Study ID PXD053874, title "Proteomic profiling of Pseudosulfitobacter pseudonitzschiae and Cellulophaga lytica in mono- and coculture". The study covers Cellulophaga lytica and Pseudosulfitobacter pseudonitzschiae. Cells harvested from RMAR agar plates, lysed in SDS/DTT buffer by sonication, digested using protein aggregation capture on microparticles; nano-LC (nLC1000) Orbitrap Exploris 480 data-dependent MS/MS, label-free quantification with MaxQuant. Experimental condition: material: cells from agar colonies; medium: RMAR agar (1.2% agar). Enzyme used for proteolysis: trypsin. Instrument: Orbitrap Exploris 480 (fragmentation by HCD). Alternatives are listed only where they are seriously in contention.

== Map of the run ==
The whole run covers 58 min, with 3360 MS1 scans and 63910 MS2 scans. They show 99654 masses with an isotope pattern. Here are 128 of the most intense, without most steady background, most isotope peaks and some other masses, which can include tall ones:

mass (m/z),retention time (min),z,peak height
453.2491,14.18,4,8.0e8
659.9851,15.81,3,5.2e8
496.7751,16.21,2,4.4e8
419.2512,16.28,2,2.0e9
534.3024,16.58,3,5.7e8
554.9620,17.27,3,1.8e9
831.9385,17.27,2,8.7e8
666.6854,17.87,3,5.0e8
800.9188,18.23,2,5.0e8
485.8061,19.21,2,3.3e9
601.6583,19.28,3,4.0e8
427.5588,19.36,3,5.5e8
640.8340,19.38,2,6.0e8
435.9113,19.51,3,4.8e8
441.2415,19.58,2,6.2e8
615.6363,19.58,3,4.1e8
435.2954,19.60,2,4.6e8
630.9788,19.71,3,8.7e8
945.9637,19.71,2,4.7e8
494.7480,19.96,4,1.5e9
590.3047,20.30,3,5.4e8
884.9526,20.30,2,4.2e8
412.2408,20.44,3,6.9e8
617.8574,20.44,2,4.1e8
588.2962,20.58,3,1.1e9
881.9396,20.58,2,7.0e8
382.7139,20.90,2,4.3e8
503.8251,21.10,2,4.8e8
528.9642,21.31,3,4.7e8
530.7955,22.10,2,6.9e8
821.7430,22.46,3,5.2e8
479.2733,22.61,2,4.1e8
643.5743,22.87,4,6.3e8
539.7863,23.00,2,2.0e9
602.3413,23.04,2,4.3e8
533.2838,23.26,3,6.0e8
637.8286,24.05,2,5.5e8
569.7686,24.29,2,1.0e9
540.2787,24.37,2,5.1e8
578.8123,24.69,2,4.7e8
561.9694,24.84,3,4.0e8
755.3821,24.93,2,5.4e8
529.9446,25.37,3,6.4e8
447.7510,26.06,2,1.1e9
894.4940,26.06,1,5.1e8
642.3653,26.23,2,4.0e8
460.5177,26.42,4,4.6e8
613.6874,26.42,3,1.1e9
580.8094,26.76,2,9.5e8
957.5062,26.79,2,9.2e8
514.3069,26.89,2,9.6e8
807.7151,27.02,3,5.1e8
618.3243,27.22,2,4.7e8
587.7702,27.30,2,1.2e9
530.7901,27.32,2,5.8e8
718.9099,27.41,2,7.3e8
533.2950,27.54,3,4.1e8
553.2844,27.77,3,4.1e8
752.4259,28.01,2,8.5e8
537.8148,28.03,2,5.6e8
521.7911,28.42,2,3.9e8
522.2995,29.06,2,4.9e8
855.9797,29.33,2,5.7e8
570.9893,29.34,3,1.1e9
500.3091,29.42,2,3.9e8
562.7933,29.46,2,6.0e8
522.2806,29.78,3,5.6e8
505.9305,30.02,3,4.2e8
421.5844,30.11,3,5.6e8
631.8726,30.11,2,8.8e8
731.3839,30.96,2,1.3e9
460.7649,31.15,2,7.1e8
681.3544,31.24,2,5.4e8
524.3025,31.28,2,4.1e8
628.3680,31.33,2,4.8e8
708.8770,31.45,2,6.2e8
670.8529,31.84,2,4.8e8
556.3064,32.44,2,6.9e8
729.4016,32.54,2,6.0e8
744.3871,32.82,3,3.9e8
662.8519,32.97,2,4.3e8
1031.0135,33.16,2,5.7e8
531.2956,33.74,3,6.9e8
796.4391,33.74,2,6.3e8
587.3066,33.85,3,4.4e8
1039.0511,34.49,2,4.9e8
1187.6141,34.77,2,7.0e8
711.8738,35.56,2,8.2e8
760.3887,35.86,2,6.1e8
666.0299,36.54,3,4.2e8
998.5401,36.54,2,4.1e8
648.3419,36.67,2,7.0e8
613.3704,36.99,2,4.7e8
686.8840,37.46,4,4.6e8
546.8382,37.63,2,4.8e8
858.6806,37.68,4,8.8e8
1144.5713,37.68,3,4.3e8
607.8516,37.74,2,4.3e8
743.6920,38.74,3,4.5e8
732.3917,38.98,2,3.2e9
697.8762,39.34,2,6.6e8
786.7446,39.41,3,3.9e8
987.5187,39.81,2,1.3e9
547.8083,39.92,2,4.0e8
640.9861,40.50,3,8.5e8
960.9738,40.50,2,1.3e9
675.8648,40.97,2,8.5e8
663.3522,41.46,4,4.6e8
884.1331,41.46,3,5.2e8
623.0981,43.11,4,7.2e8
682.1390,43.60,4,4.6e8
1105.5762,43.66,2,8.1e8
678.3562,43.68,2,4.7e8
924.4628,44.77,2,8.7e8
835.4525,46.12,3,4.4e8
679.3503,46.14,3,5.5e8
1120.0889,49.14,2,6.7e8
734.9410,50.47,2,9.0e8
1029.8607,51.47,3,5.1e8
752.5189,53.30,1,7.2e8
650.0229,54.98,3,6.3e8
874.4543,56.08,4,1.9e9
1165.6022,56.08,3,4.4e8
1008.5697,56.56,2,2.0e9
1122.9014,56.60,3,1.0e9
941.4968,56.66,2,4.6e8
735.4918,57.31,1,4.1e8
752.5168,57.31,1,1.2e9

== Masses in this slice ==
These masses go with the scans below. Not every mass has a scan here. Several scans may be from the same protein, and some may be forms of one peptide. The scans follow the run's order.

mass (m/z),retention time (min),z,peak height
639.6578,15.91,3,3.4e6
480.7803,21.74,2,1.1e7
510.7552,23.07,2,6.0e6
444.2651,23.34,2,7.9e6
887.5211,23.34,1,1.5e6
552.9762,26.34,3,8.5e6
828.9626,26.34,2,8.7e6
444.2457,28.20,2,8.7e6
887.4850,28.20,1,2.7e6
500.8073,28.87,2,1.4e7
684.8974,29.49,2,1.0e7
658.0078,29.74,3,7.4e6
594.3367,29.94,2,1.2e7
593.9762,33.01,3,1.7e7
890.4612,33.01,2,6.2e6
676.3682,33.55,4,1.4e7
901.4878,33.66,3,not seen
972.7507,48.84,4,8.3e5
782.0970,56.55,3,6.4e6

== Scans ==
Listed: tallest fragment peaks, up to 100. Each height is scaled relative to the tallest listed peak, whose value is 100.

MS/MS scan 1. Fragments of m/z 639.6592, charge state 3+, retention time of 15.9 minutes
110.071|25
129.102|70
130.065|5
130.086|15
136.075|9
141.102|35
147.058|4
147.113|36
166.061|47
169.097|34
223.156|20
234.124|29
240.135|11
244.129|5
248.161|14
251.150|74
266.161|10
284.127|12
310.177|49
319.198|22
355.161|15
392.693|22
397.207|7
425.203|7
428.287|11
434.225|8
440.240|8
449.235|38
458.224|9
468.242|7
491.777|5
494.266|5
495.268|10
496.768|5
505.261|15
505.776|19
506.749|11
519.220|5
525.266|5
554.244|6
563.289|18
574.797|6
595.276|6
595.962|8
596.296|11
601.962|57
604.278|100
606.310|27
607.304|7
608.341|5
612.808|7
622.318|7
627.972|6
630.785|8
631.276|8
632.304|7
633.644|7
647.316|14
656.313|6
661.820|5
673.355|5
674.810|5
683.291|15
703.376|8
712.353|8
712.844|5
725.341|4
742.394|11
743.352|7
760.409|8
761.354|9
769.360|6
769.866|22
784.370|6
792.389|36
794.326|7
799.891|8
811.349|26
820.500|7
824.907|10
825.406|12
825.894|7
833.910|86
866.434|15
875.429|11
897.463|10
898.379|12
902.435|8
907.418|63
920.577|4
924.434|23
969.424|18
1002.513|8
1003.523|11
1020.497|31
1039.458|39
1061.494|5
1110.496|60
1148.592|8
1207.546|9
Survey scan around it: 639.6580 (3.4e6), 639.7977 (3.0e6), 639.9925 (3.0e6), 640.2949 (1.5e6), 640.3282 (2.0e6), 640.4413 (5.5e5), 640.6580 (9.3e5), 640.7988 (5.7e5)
Peptide matches:
#1 IHKDTC[+71.0371]KIDWTADATK (fairly high, 90%)
From: Methionyl-tRNA formyltransferase (fmt, F0REI1)
Interpreted peaks:
  110.071 imm H
  129.102 y1-H2O
  130.086 y1-NH3
  147.113 y1
  223.156 a2
  244.129 y5-H2O++
  248.161 y2
  251.150 b2
  266.161 internal-HK
  319.198 y3
  434.225 y4
  449.235 b7++
  494.266 b4
  496.768 b8-H2O++
  505.261 y5
  505.776 b8++
  519.220 internal-KDTC[+71.0371]
  563.289 b9++
  574.797 y10++
  601.962 y15+++
  606.310 y6
  647.316 b10-H2O++
  661.820 y11++
  712.353 y12++
  761.354 y13-NH3++
  769.360 b6
  769.866 y13++
  792.389 y7
  799.891 b13++
  824.907 y14-H2O++
  825.406 y14-NH3++
  833.910 y14++
  897.463 b7
  902.435 y15++
  907.418 y8
  1020.497 y9
  1148.592 y10
Probably co-isolated: APADLQEEDYK, charge 2, m/z 639.80; its peaks: b2 169.097, b3 240.135, y2 310.177, b4 355.161, y3 425.203, y4 554.244, y5 683.291, y6 811.349, y7 924.434, y8 1039.458, y9 1110.496, y10 1207.546

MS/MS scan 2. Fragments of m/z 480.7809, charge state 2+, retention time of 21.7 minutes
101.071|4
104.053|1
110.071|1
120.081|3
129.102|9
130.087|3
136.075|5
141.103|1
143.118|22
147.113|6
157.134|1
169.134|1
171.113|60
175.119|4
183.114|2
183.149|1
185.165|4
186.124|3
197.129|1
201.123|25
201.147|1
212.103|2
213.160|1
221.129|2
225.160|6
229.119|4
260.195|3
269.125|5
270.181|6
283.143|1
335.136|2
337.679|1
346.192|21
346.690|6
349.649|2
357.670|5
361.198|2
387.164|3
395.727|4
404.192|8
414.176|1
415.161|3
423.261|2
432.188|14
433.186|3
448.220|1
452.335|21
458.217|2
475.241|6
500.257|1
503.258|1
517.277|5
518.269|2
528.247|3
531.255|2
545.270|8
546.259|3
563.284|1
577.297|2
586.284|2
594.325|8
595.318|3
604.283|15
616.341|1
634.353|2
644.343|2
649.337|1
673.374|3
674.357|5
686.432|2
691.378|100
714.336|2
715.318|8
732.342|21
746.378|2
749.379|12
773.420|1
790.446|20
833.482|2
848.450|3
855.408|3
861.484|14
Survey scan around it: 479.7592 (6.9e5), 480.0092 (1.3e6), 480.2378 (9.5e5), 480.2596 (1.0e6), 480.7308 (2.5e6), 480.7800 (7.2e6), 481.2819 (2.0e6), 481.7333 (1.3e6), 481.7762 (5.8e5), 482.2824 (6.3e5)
Peptide matches:
#1 VAVPNGYIK (high, 99%)
From: Methionyl-tRNA formyltransferase (fmt, F0REI1)
Interpreted peaks:
  129.102 y1-H2O
  130.087 y1-NH3
  136.075 imm Y
  143.118 a2
  147.113 y1
  169.134 internal-VP-CO
  171.113 b2
  197.129 internal-VP
  212.103 internal-PN
  260.195 y2
  269.125 internal-PNG
  270.181 b3
  335.136 internal-NGY
  337.679 y6-NH3++
  346.192 y6++
  395.727 y7++
  423.261 y3
  432.188 internal-PNGY
  448.220 internal-NGYI
  545.270 internal-PNGYI
  577.297 y5-NH3
  594.325 y5
  674.357 y6-NH3
  691.378 y6
  773.420 y7-NH3
  790.446 y7
  861.484 y8

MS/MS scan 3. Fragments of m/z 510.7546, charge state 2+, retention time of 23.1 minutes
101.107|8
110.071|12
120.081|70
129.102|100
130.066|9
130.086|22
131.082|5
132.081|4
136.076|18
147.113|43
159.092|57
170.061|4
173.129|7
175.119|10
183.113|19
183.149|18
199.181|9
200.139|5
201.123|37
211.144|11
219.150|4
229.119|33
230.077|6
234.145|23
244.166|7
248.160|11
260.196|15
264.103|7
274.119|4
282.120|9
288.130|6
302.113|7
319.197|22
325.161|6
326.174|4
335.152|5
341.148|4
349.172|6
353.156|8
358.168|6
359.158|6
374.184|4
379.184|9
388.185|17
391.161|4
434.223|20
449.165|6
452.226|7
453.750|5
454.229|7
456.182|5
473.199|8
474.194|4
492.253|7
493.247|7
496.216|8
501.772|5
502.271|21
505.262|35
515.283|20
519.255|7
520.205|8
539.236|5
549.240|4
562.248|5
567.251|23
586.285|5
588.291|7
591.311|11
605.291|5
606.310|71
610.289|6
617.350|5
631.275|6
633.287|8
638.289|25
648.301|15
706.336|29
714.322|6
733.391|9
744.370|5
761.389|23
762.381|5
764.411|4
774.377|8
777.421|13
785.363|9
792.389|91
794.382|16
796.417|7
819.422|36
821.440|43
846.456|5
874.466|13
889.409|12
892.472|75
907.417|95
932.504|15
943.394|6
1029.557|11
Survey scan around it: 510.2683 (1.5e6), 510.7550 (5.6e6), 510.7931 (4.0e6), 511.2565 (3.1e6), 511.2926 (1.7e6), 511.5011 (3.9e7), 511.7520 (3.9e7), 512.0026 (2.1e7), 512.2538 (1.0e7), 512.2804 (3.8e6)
Against scan 1, this peptide measures about 896.46 Da lighter. Shared peaks include that scan's y1, y2, y3, y4, y5, y6, y7 and y8.
Peptide matches:
#1 IDWTADATK (high, 99%)
From: Methionyl-tRNA formyltransferase (fmt, F0REI1)
Interpreted peaks:
  101.107 imm K
  129.102 y1-H2O
  130.086 y1-NH3
  147.113 y1
  159.092 imm W
  201.123 a2
  229.119 b2
  248.160 y2
  319.197 y3
  359.158 internal-TADA
  388.185 y7-NH3++
  434.223 y4
  505.262 y5
  606.310 y6
  774.377 y7-H2O
  792.389 y7
  889.409 y8-H2O
  907.417 y8
Probably co-isolated: ASGHVDAFNDPLIDNKDSK, charge 4, m/z 511.50; its peaks: y2 234.145, y3 349.172, b4 353.156, b5 452.226, b6 567.251, y5 591.311, b7 638.289, y6 706.336, b8 785.363, y7 819.422, y8 932.504, y9 1029.557

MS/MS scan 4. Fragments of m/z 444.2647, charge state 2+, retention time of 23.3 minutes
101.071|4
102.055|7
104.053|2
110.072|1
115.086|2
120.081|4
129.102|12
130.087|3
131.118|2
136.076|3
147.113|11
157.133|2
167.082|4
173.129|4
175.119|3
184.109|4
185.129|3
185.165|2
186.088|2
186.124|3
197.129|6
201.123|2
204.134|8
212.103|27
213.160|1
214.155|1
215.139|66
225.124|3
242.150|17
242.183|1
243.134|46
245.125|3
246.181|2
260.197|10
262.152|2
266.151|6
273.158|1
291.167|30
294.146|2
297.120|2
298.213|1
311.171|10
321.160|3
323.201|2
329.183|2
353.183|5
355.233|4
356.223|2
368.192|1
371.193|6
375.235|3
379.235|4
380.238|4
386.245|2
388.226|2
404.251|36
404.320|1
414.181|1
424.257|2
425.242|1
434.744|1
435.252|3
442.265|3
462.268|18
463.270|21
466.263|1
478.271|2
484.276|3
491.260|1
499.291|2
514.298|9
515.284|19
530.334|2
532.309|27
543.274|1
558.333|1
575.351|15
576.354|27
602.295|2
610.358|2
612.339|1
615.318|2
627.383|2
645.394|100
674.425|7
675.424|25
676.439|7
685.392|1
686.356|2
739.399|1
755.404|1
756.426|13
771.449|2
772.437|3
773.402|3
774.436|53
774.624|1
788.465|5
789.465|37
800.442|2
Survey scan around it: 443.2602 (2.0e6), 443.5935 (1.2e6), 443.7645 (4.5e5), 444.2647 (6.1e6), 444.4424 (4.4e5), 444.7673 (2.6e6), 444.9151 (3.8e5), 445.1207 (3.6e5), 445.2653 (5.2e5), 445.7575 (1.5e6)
Peptide matches:
#1 LEIQLSGK (high, 99%)
From: Methionyl-tRNA formyltransferase (fmt, F0REI1)
Interpreted peaks:
  101.071 imm Q
  102.055 imm E
  129.102 y1-H2O
  130.087 y1-NH3
  147.113 y1
  173.129 internal-LS-CO
  186.124 y2-H2O
  201.123 internal-LS
  204.134 y2
  214.155 internal-IQ-CO
  215.139 a2
  225.124 b2-H2O
  242.150 internal-IQ
  243.134 b2
  273.158 y3-H2O
  291.167 y3
  311.171 internal-QLS-H2O
  323.201 y6++
  329.183 internal-QLS
  353.183 internal-EIQ-H2O
  355.233 internal-IQL
  371.193 internal-EIQ
  386.245 y4-H2O
  404.251 y4
  442.265 internal-IQLS
  466.263 b4-H2O
  484.276 b4
  514.298 y5-H2O
  515.284 y5-NH3
  532.309 y5
  627.383 y6-H2O
  645.394 y6
  756.426 y7-H2O
  774.436 y7

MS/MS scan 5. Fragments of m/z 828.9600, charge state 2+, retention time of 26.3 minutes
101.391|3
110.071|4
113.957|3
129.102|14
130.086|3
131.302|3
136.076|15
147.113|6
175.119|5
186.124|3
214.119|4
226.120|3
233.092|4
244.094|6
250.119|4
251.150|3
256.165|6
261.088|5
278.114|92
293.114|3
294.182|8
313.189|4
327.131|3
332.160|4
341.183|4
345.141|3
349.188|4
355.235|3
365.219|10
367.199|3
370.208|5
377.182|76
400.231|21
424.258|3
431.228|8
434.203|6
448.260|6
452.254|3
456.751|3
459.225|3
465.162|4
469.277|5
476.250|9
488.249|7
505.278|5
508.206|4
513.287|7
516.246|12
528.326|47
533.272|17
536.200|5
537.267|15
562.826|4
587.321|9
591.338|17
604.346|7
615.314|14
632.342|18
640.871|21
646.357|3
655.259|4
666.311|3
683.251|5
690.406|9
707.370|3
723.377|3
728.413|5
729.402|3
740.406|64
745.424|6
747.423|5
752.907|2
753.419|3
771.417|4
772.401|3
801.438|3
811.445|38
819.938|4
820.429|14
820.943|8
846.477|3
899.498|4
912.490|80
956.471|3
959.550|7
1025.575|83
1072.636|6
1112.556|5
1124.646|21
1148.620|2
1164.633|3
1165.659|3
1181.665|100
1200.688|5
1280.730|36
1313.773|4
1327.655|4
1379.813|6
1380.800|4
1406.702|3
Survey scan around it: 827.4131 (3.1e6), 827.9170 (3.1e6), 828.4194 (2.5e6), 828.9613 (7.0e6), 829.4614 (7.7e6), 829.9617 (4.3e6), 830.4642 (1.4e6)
Peptide matches:
#1 YNVVGVITAPDKPAGR (high, 99%)
From: Methionyl-tRNA formyltransferase (fmt, F0REI1)
Interpreted peaks:
  136.076 imm Y
  175.119 y1
  186.124 internal-NV-CO
  214.119 internal-NV
  226.120 internal-PAG
  250.119 a2
  256.165 internal-VVG
  261.088 b2-NH3
  278.114 b2
  313.189 internal-NVV
  341.183 internal-PDK
  349.188 a3
  355.235 internal-VVGV
  370.208 internal-NVVG
  377.182 b3
  400.231 y4
  448.260 a4
  456.751 y9++
  459.225 b4-NH3
  476.250 b4
  505.278 a5
  513.287 y10++
  516.246 b5-NH3
  528.326 y5
  533.272 b5
  562.826 y11++
  591.338 y12++
  604.346 a6
  615.314 b6-NH3
  632.342 b6
  640.871 y13++
  690.406 y14++
  723.377 y7-NH3
  740.406 y7
  745.424 b7
  747.423 y15++
  811.445 y8
  846.477 b8
  899.498 b9-H2O
  912.490 y9
  1025.575 y10
  1112.556 b11-NH3
  1124.646 y11
  1164.633 y12-NH3
  1181.665 y12
  1280.730 y13
  1379.813 y14

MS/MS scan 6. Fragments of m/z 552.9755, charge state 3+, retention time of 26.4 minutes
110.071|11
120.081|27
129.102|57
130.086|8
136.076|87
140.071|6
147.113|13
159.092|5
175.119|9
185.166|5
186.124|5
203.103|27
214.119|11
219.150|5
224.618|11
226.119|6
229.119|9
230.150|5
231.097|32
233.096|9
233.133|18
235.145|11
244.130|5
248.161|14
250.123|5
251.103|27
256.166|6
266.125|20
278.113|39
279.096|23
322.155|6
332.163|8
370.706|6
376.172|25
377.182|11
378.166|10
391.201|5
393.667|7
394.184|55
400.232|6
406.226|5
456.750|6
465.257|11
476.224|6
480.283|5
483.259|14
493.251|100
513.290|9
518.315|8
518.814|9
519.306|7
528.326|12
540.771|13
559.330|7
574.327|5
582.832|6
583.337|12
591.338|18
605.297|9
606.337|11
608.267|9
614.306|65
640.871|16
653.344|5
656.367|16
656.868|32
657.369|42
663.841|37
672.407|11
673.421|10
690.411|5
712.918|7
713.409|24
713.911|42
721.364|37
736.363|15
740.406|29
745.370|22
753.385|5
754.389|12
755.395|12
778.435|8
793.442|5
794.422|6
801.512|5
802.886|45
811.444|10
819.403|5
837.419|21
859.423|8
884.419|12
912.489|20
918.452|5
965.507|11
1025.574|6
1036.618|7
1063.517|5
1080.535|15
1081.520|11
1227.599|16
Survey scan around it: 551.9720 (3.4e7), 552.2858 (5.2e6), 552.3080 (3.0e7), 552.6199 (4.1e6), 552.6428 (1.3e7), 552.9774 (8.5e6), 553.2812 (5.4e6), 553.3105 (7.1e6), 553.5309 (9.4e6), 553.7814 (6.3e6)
The same neutral mass as scan 5, at another charge and at about the same time. Shared peaks include that scan's y8, y9, y9++, y10, y10++, y12++, y13++ and y14++.
Peptide matches:
#1 YNVVGVITAPDKPAGR (high, 99%)
From: Methionyl-tRNA formyltransferase (fmt, F0REI1)
Interpreted peaks:
  136.076 imm Y
  175.119 y1
  250.123 a2
  278.113 b2
  370.706 y7++
  377.182 b3
  400.232 y4
  406.226 y8++
  456.750 y9++
  513.290 y10++
  528.326 y5
  582.832 y12-NH3++
  591.338 y12++
  640.871 y13++
  690.411 y14++
  740.406 y7
  793.442 y8-H2O
  794.422 y8-NH3
  811.444 y8
  912.489 y9
  1025.574 y10
Probably co-isolated: HQQVIDYVFDKTKDNMTK, charge 4, m/z 553.28; its peaks: y1 147.113, y2 248.161, b2 266.125, b3 394.184, b4 493.251, b5 606.337, y5 608.267, b6 721.364, y6 736.363, y7 837.419, y8 965.507, y9 1080.535, y10 1227.599

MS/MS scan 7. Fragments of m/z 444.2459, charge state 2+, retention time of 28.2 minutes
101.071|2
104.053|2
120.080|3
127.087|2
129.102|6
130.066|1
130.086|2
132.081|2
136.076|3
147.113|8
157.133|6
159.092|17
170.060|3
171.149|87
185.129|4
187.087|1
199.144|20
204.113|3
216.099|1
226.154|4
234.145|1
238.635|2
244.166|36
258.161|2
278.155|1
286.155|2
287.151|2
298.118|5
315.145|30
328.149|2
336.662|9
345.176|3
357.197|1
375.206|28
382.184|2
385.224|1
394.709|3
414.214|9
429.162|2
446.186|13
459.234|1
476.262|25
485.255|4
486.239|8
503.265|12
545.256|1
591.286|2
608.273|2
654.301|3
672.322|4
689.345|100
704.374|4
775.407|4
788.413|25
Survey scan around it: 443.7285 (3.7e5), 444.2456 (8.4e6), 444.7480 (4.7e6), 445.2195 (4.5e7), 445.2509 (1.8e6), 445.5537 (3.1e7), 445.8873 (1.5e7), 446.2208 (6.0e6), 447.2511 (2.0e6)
Peptide matches:
#1 VVWQMPK (high, 99%)
From: Methionyl-tRNA formyltransferase (fmt, F0REI1)
Interpreted peaks:
  101.071 imm Q
  104.053 imm M
  129.102 y1-H2O
  130.086 y1-NH3
  147.113 y1
  159.092 imm W
  171.149 a2
  199.144 b2
  226.154 y2-H2O
  244.166 y2
  258.161 internal-VW-CO
  286.155 internal-VW
  287.151 internal-WQ-CO
  315.145 internal-WQ
  336.662 y5-NH3++
  345.176 y5++
  357.197 y3-H2O
  375.206 y3
  385.224 b3
  394.709 y6++
  414.214 internal-VWQ
  446.186 internal-WQM
  485.255 y4-H2O
  486.239 y4-NH3
  503.265 y4
  545.256 internal-VWQM
  672.322 y5-NH3
  689.345 y5
  788.413 y6

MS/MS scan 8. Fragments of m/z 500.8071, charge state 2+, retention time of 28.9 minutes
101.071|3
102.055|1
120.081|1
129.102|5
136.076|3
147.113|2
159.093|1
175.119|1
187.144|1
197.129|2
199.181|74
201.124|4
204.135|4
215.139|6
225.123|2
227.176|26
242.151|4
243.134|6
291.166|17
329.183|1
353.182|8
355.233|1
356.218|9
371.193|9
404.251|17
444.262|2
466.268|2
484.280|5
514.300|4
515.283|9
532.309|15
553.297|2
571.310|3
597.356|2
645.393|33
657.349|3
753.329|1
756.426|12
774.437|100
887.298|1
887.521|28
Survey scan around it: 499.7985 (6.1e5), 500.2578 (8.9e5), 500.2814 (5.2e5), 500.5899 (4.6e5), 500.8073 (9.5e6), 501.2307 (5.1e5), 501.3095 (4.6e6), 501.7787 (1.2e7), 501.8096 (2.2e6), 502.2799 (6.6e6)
Compared with scan 4, this peptide measures about 113.08 Da heavier. The peaks in common include scan 4's y1, y2, y3, y4, y5, y6 and y7. Moved by the same mass: scan 4's b2 to 356.218 (b3 here), b4 to 597.356 (b5 here).
Peptide matches:
#1 LLEIQLSGK (high, 99%)
From: Methionyl-tRNA formyltransferase (fmt, F0REI1)
Interpreted peaks:
  101.071 imm Q
  102.055 imm E
  129.102 y1-H2O
  147.113 y1
  199.181 a2
  201.124 internal-LS
  204.135 y2
  215.139 internal-LE-CO
  225.123 internal-LE-H2O
  227.176 b2
  242.151 internal-IQ
  243.134 internal-LE
  291.166 y3
  329.183 internal-QLS
  353.182 internal-EIQ-H2O
  355.233 internal-IQL
  356.218 b3
  371.193 internal-EIQ
  404.251 y4
  444.262 y8++
  484.280 internal-LEIQ
  514.300 y5-H2O
  515.283 y5-NH3
  532.309 y5
  597.356 b5
  645.393 y6
  756.426 y7-H2O
  774.437 y7
  887.521 y8

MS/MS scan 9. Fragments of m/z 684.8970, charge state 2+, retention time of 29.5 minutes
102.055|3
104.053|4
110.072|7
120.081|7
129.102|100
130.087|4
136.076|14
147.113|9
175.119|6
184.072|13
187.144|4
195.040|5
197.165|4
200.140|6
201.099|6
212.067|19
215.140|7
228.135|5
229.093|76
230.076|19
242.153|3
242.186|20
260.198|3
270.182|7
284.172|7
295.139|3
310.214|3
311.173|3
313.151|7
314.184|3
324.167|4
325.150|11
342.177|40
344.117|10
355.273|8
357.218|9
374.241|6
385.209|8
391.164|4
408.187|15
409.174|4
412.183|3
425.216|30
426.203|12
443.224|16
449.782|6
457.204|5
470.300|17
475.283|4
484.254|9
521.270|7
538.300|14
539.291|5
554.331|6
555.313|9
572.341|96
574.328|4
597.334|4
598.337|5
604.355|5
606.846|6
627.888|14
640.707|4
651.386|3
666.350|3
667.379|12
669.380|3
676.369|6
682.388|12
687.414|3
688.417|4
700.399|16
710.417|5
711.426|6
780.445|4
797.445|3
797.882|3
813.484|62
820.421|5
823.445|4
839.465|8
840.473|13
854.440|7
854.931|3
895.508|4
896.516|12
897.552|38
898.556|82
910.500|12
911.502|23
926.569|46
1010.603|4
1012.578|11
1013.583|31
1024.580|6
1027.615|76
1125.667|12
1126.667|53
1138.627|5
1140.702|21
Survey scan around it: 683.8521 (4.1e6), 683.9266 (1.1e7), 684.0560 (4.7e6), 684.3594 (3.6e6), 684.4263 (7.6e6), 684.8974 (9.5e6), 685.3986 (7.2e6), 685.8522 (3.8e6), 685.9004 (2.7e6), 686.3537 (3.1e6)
Peptide matches:
#1 NNLTILQPTNLK (high, 99%)
From: Methionyl-tRNA formyltransferase (fmt, F0REI1)
Interpreted peaks:
  129.102 y1-H2O
  130.087 y1-NH3
  147.113 y1
  187.144 internal-LT-CO
  200.140 internal-NL-CO
  201.099 a2
  212.067 b2-NH3
  215.140 internal-LT
  228.135 internal-NL
  229.093 b2
  242.153 internal-LQ
  242.186 y2-H2O
  260.198 y2
  295.139 internal-PTN-H2O
  313.151 internal-PTN
  314.184 a3
  324.167 b3-H2O
  325.150 b3-NH3
  342.177 b3
  357.218 y3-NH3
  374.241 y3
  425.216 b4-H2O
  426.203 b4-NH3
  443.224 b4
  475.283 y4
  538.300 b5-H2O
  554.331 y5-H2O
  555.313 y5-NH3
  572.341 y5
  651.386 b6-H2O
  682.388 y6-H2O
  700.399 y6
  797.445 b7
  813.484 y7
  926.569 y8
  1027.615 y9
  1140.702 y10

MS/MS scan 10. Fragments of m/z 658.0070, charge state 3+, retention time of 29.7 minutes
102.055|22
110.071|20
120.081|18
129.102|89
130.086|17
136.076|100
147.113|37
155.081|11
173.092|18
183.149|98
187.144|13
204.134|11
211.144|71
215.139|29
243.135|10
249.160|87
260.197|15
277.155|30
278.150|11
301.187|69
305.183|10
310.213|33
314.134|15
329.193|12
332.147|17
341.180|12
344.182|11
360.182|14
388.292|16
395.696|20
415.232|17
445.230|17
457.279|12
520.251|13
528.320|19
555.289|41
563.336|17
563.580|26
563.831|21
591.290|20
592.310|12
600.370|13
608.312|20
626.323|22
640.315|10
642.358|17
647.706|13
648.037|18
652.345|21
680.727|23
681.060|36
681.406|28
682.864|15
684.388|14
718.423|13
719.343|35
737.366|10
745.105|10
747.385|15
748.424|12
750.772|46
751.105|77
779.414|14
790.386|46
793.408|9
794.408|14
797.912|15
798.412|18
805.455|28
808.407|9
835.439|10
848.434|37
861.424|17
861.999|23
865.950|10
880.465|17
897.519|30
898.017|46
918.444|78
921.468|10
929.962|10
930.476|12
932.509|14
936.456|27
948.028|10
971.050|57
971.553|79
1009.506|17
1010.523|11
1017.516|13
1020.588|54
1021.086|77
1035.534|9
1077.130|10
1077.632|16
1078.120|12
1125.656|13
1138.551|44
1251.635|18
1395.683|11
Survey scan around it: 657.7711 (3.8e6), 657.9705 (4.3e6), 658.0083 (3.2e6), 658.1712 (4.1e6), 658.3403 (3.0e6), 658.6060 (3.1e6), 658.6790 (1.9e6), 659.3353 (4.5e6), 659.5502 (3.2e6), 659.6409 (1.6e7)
Peptide matches:
#1 IYTTELIEETHNLNPGK (high, 99%)
From: Methionyl-tRNA formyltransferase (fmt, F0REI1)
Interpreted peaks:
  102.055 imm E
  110.071 imm H
  129.102 y1-H2O
  130.086 y1-NH3
  136.076 imm Y
  147.113 y1
  204.134 y2
  249.160 a2
  277.155 b2
  301.187 y3
  314.134 internal-TTE-H2O
  332.147 internal-TTE
  344.182 internal-TEL
  415.232 y4
  445.230 internal-TTEL
  528.320 y5
  626.323 y11++
  642.358 y6
  682.864 y12++
  747.385 y13++
  779.414 y7
  797.912 y14++
  798.412 y14++ isotope
  848.434 y15++
  880.465 y8
  929.962 y16++
  1009.506 y9
  1138.551 y10
  1251.635 y11

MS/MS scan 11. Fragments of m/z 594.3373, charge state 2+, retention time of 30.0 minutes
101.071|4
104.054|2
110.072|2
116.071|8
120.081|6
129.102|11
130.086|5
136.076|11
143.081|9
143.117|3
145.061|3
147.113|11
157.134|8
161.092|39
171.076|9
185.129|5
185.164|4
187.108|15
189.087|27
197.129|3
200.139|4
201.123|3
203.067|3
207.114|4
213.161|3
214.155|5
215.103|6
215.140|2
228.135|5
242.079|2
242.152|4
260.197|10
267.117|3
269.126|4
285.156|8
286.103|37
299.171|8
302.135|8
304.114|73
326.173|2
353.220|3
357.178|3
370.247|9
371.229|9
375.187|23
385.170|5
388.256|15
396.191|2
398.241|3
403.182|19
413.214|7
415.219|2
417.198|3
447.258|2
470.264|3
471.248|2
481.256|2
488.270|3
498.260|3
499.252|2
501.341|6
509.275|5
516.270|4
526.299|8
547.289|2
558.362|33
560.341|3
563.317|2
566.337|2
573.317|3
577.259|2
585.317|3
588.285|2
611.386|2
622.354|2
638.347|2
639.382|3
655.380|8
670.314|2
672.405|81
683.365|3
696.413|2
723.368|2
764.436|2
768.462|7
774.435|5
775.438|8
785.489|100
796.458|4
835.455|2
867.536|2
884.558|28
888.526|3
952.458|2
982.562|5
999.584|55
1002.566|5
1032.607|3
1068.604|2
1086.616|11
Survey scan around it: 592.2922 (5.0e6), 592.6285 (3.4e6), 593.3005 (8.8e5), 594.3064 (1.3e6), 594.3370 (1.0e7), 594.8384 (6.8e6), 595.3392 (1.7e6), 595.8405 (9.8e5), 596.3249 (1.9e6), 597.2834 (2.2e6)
Peptide matches:
#1 TSDVLNGLQLK (high, 99%)
From: Methionyl-tRNA formyltransferase (fmt, F0REI1)
Interpreted peaks:
  101.071 imm Q
  129.102 y1-H2O
  130.086 y1-NH3
  147.113 y1
  161.092 a2
  171.076 b2-H2O
  185.164 internal-VL-CO
  187.108 internal-DV-CO
  189.087 b2
  200.139 internal-LN-CO
  203.067 internal-SD
  213.161 internal-VL
  214.155 internal-LQ-CO
  215.103 internal-DV
  228.135 internal-LN
  242.152 internal-LQ
  260.197 y2
  285.156 internal-LNG
  286.103 b3-H2O
  299.171 internal-GLQ
  302.135 internal-SDV
  304.114 b3
  370.247 y3-H2O
  371.229 y3-NH3
  375.187 a4
  385.170 b4-H2O
  388.256 y3
  398.241 internal-LNGL
  403.182 b4
  413.214 internal-NGLQ
  415.219 internal-SDVL
  488.270 a5
  498.260 b5-H2O
  501.341 y4
  516.270 b5
  558.362 y5
  655.380 y6-NH3
  672.405 y6
  768.462 y7-NH3
  785.489 y7
  867.536 y8-NH3
  884.558 y8
  982.562 y9-NH3
  999.584 y9
  1068.604 y10-H2O
  1086.616 y10

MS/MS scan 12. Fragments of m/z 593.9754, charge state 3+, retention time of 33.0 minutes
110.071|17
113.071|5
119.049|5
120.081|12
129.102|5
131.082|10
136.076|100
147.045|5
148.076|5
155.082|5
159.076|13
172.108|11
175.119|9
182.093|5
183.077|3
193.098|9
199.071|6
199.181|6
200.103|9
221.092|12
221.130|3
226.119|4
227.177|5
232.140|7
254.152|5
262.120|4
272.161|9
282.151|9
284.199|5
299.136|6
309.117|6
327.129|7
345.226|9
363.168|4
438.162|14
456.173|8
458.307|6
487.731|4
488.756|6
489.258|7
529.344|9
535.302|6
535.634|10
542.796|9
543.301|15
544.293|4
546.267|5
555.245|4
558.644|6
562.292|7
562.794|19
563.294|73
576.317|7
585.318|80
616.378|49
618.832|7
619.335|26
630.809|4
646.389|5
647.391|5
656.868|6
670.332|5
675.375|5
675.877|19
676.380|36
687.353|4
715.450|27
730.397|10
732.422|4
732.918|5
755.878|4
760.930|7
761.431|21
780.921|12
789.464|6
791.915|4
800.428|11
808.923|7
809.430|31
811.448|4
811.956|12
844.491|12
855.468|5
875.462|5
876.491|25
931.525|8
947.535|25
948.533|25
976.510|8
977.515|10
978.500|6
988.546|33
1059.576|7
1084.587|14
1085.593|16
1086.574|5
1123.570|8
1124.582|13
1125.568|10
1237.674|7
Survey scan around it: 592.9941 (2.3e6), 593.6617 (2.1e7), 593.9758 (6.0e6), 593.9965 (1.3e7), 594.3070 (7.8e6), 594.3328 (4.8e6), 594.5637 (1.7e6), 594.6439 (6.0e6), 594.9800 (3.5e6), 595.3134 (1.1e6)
Peptide matches:
#1 YGTFNLHASLLPQYR (fairly high, 90%)
From: Methionyl-tRNA formyltransferase (fmt, F0REI1)
Interpreted peaks:
  110.071 imm H
  120.081 imm F
  136.076 imm Y
  175.119 y1
  193.098 a2
  221.092 b2
  254.152 internal-ASL-H2O
  272.161 internal-ASL
  282.151 y4++
  363.168 internal-TFN
  542.796 y9++
  546.267 y4-NH3
  563.294 y4
  676.380 y5
  789.464 y6
  800.428 y14-NH3++
  808.923 y14++
  876.491 y7
  947.535 y8
  948.533 y8 isotope
  1084.587 y9
  1085.593 y9 isotope
Probably co-isolated: ASTGLLLFTNDKELTR, charge 3, m/z 593.66; its peaks: b2 159.076, y5 646.389, y7 875.462, y8 976.510, y9 1123.570

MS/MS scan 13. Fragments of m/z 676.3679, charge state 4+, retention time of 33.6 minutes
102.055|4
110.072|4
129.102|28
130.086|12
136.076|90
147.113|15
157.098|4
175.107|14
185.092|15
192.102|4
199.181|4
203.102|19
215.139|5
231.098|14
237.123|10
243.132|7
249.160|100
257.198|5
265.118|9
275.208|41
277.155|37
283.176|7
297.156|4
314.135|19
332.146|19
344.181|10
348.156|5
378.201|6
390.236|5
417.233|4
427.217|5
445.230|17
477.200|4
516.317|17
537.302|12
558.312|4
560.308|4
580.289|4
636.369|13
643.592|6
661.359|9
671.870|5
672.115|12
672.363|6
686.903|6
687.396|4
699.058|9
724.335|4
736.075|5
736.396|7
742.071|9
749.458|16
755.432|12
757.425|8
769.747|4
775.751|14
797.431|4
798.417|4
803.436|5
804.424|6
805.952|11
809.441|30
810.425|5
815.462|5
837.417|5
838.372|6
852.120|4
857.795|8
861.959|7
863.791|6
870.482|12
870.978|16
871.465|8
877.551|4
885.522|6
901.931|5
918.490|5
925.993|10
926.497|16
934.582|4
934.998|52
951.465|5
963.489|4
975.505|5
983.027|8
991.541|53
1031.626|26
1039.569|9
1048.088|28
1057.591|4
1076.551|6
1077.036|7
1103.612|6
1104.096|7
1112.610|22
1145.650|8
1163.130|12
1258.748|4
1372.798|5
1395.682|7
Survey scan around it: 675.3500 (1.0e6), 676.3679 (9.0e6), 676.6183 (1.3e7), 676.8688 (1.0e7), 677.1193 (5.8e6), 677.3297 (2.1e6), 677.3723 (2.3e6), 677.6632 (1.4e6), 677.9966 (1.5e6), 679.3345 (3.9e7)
Compared with scan 10, this peptide measures about 730.44 Da heavier. The peaks in common include that scan's b2 and y1. Moved by the same mass, divided by the ion's charge: that scan's y2 to 934.582 (y8 here), y3 to 1031.626 (y9 here), y5 to 1258.748 (y11 here), y6 to 1372.798 (y12 here), y11++ to 991.541 (y17++ here).
Peptide matches:
#1 IYTTELIEETHNLNPGKLVFDKK (high, 99%)
From: Methionyl-tRNA formyltransferase (fmt, F0REI1)
Interpreted peaks:
  102.055 imm E
  110.072 imm H
  129.102 y1-H2O
  130.086 y1-NH3
  136.076 imm Y
  147.113 y1
  175.107 internal-TT-CO
  185.092 internal-TT-H2O
  203.102 internal-TT
  215.139 internal-EL-CO
  231.098 internal-TE
  237.123 internal-YT-CO
  243.132 internal-EL
  249.160 a2
  257.198 y2-H2O
  265.118 internal-YT
  275.208 y2
  277.155 b2
  283.176 internal-PGK
  314.135 internal-TTE-H2O
  332.146 internal-TTE
  344.181 internal-TEL
  378.201 b3
  390.236 y3
  445.230 internal-TTEL
  516.317 y9++
  537.302 y4
  636.369 y5
  661.359 y17+++
  671.870 prec-H2O++++
  672.115 prec-NH3++++
  672.363 prec-NH3++++ isotope
  686.903 y12++
  699.058 y18+++
  742.071 y19+++
  749.458 y6
  755.432 y13++
  775.751 y20+++
  797.431 y14-NH3++
  805.952 y14++
  809.441 y21+++
  861.959 y15-NH3++
  863.791 y22+++
  870.482 y15++
  870.978 y15++ isotope
  877.551 y7
  925.993 y16-H2O++
  926.497 y16-NH3++
  934.582 y8
  934.998 y16++
  983.027 y17-NH3++
  991.541 y17++
  1031.626 y9
  1039.569 y18-NH3++
  1048.088 y18++
  1103.612 y19-H2O++
  1104.096 y19-NH3++
  1112.610 y19++
  1163.130 y20++
  1258.748 y11
  1372.798 y12

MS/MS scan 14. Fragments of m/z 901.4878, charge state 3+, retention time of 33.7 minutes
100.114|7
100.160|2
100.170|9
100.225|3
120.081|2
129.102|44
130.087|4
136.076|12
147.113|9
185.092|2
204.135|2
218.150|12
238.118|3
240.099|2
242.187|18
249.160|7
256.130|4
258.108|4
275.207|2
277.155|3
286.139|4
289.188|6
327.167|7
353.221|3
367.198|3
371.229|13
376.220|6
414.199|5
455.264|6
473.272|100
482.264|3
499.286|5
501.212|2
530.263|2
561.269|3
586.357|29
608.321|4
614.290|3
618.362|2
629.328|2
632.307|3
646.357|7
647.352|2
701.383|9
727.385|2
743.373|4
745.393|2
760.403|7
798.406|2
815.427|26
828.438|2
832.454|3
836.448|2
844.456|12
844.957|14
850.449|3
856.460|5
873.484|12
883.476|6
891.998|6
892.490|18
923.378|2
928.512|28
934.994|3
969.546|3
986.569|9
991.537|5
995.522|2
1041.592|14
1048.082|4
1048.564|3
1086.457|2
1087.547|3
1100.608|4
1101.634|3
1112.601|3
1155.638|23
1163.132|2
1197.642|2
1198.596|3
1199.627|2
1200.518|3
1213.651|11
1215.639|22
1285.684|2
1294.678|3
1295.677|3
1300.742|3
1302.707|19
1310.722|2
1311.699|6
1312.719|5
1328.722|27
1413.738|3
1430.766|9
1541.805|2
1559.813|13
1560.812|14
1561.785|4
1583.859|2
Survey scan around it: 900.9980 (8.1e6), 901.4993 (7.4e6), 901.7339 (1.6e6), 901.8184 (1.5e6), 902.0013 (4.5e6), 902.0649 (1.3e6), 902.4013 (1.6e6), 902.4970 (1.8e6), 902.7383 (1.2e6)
Same neutral mass as scan 13, at another charge and at about the same time. Shared peaks include that scan's b2, y1, y2, y16++, y17++, y18++, y19++ and y20++.
Peptide matches:
#1 IYTTELIEETHNLNPGKLVFDKK (fairly high, 90%)
From: Methionyl-tRNA formyltransferase (fmt, F0REI1)
Interpreted peaks:
  120.081 imm F
  129.102 y1-H2O
  130.087 y1-NH3
  136.076 imm Y
  147.113 y1
  249.160 a2
  275.207 y2
  277.155 b2
  618.362 y5-H2O
  934.994 y16++
  991.537 y17++
  1048.082 y18++
  1112.601 y19++
  1163.132 y20++
  1213.651 y21++
Probably co-isolated: LKEQFNLLNDIPSAAK, charge 2, m/z 901.00; its peaks: y2 218.150, b2 242.187, y3 289.188, b3 371.229, y4 376.220, y5 473.272, b4 499.286, y6 586.357, b5 646.357, y7 701.383, b6 760.403, y8 815.427, b7 873.484, y9 928.512, b8 986.569, y10 1041.592, b9 1100.608, y11 1155.638, b10 1215.639, y12 1302.707, b11 1328.722, y13 1430.766, y14 1559.813

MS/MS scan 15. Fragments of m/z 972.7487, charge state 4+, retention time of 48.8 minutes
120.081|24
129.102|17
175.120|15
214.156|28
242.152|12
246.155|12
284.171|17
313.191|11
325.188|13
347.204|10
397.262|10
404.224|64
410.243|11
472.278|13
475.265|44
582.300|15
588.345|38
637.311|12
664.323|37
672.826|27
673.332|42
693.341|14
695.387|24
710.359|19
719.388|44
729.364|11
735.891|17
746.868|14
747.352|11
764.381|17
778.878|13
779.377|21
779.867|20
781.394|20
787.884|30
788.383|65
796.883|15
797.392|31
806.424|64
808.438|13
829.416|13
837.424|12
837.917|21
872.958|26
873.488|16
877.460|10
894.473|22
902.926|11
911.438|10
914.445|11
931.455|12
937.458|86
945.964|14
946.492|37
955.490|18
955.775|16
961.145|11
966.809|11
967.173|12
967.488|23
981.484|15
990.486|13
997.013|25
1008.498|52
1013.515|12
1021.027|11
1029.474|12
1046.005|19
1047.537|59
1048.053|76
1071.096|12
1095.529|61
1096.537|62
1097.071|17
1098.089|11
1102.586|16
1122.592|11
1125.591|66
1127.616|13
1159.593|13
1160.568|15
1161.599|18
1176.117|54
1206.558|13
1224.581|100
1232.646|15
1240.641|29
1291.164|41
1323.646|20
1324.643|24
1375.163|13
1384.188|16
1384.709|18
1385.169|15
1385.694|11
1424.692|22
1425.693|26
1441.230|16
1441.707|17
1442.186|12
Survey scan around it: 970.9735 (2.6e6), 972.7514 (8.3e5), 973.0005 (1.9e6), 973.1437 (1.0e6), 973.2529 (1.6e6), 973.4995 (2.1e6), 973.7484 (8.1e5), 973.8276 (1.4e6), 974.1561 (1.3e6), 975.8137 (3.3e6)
Peptide matches:
#1 GAAPINWAIINGETETGVTTFFIDDKIDTGETILHK (high, 99%)
From: Methionyl-tRNA formyltransferase (fmt, F0REI1)
Interpreted peaks:
  120.081 imm F
  129.102 y1-H2O
  284.171 y2
  325.188 internal-PIN
  397.262 y3
  410.243 b5
  582.300 y15+++
  693.341 b7-NH3
  695.387 internal-PINWAI
  710.359 b7
  764.381 b8-NH3
  781.394 b8
  872.958 y15++
  877.460 b9-NH3
  894.473 b9
  946.492 y16++
  961.145 y26+++
  997.013 y17++
  1013.515 y9
  1047.537 y18++
  1097.071 y19++
  1125.591 y20++
  1161.599 b12-NH3
  1176.117 y21++
  1240.641 y22++
  1291.164 y23++
  1375.163 y25-H2O++
  1384.188 y25++
  1441.230 y26++
Probably co-isolated: QIAEDKM[Oxidation]VDLNAFTVESAMSMIAGTAR, charge 3, m/z 972.47; its peaks: y1 175.120, y2 246.155, y3 347.204, y4 404.224, y5 475.265, y6 588.345, y7 719.388, b8 931.455, y9 937.458, y10 1008.498, y11 1095.529, y13 1323.646, y14 1424.692

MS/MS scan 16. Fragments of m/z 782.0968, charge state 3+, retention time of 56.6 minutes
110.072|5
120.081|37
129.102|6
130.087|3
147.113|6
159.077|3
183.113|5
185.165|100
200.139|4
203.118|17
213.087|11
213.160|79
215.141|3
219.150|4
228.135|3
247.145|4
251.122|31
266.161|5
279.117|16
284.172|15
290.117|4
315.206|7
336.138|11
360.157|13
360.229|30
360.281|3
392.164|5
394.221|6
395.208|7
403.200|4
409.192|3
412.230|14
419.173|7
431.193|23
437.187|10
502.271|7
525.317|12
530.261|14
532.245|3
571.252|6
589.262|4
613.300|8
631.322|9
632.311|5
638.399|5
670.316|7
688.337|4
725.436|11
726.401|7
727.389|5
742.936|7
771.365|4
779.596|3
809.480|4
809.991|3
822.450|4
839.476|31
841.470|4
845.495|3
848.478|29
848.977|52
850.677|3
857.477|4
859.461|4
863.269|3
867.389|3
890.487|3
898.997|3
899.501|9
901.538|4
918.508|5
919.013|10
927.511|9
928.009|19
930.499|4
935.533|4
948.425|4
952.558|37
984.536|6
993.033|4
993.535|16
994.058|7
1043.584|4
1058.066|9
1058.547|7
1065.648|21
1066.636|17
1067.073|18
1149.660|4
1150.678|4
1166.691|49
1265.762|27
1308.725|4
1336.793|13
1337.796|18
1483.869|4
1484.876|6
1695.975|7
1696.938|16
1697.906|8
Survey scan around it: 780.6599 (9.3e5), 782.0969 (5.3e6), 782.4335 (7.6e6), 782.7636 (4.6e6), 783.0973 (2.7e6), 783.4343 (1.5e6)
Peptide matches:
#1 IVFMGTPDFAVTILNSLIQHK (high, 99%)
From: Methionyl-tRNA formyltransferase (fmt, F0REI1)
Interpreted peaks:
  110.072 imm H
  120.081 imm F
  129.102 y1-H2O
  130.087 y1-NH3
  147.113 y1
  159.077 internal-GT
  185.165 a2
  200.139 internal-LN-CO
  213.087 internal-PD
  213.160 b2
  215.141 internal-TI
  219.150 internal-VF-CO
  228.135 internal-LN
  247.145 internal-VF
  251.122 internal-FM-CO
  266.161 y2-H2O
  279.117 internal-FM
  284.172 y2
  290.117 internal-MGT
  336.138 internal-FMG
  360.157 internal-PDF
  360.229 b3
  394.221 y3-H2O
  395.208 y3-NH3
  412.230 y3
  431.193 internal-PDFA
  437.187 internal-FMGT
  525.317 y4
  530.261 internal-PDFAV
  631.322 b6-H2O
  638.399 y5
  725.436 y6
  822.450 y7-NH3
  839.476 y7
  848.478 y15++
  848.977 y15++ isotope
  890.487 y16-NH3++
  898.997 y16++
  918.508 y17-H2O++
  927.511 y17++
  928.009 y17++ isotope
  935.533 y8-NH3
  952.558 y8
  993.033 y18++
  1065.648 y9
  1149.660 y10-NH3
  1166.691 y10
  1265.762 y11
  1336.793 y12
  1337.796 y12 isotope
  1483.869 y13
  1484.876 y13 isotope

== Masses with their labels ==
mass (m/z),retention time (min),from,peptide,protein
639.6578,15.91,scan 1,IHKDTC[+71.0371]KIDWTADATK,fmt
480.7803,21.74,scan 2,VAVPNGYIK,fmt
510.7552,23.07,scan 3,IDWTADATK,fmt
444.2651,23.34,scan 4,LEIQLSGK,fmt
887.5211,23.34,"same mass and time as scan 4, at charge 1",LEIQLSGK,fmt
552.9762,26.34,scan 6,YNVVGVITAPDKPAGR,fmt
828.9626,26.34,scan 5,YNVVGVITAPDKPAGR,fmt
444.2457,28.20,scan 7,VVWQMPK,fmt
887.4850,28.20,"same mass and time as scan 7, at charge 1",VVWQMPK,fmt
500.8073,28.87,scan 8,LLEIQLSGK,fmt
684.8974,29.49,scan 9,NNLTILQPTNLK,fmt
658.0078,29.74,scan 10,IYTTELIEETHNLNPGK,fmt
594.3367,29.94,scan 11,TSDVLNGLQLK,fmt
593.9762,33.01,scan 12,YGTFNLHASLLPQYR,fmt
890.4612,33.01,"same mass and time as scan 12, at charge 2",YGTFNLHASLLPQYR,fmt
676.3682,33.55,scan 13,IYTTELIEETHNLNPGKLVFDKK,fmt
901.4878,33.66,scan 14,IYTTELIEETHNLNPGKLVFDKK,fmt
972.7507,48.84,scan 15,GAAPINWAIINGETETGVTTFFIDDKIDTGETILHK,fmt
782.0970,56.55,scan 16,IVFMGTPDFAVTILNSLIQHK,fmt

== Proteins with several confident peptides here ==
- Scans 1, 2, 3, 4, 5, 6, 7, 8, 9, 10, 11, 12, 13, 14, 15 and 16: 14 peptides of Methionyl-tRNA formyltransferase (fmt, F0REI1). These scans cover residues 6-42, 58-69, 96-153, 207-222, 251-273, 277-294 and 299-309 of its 315 residues.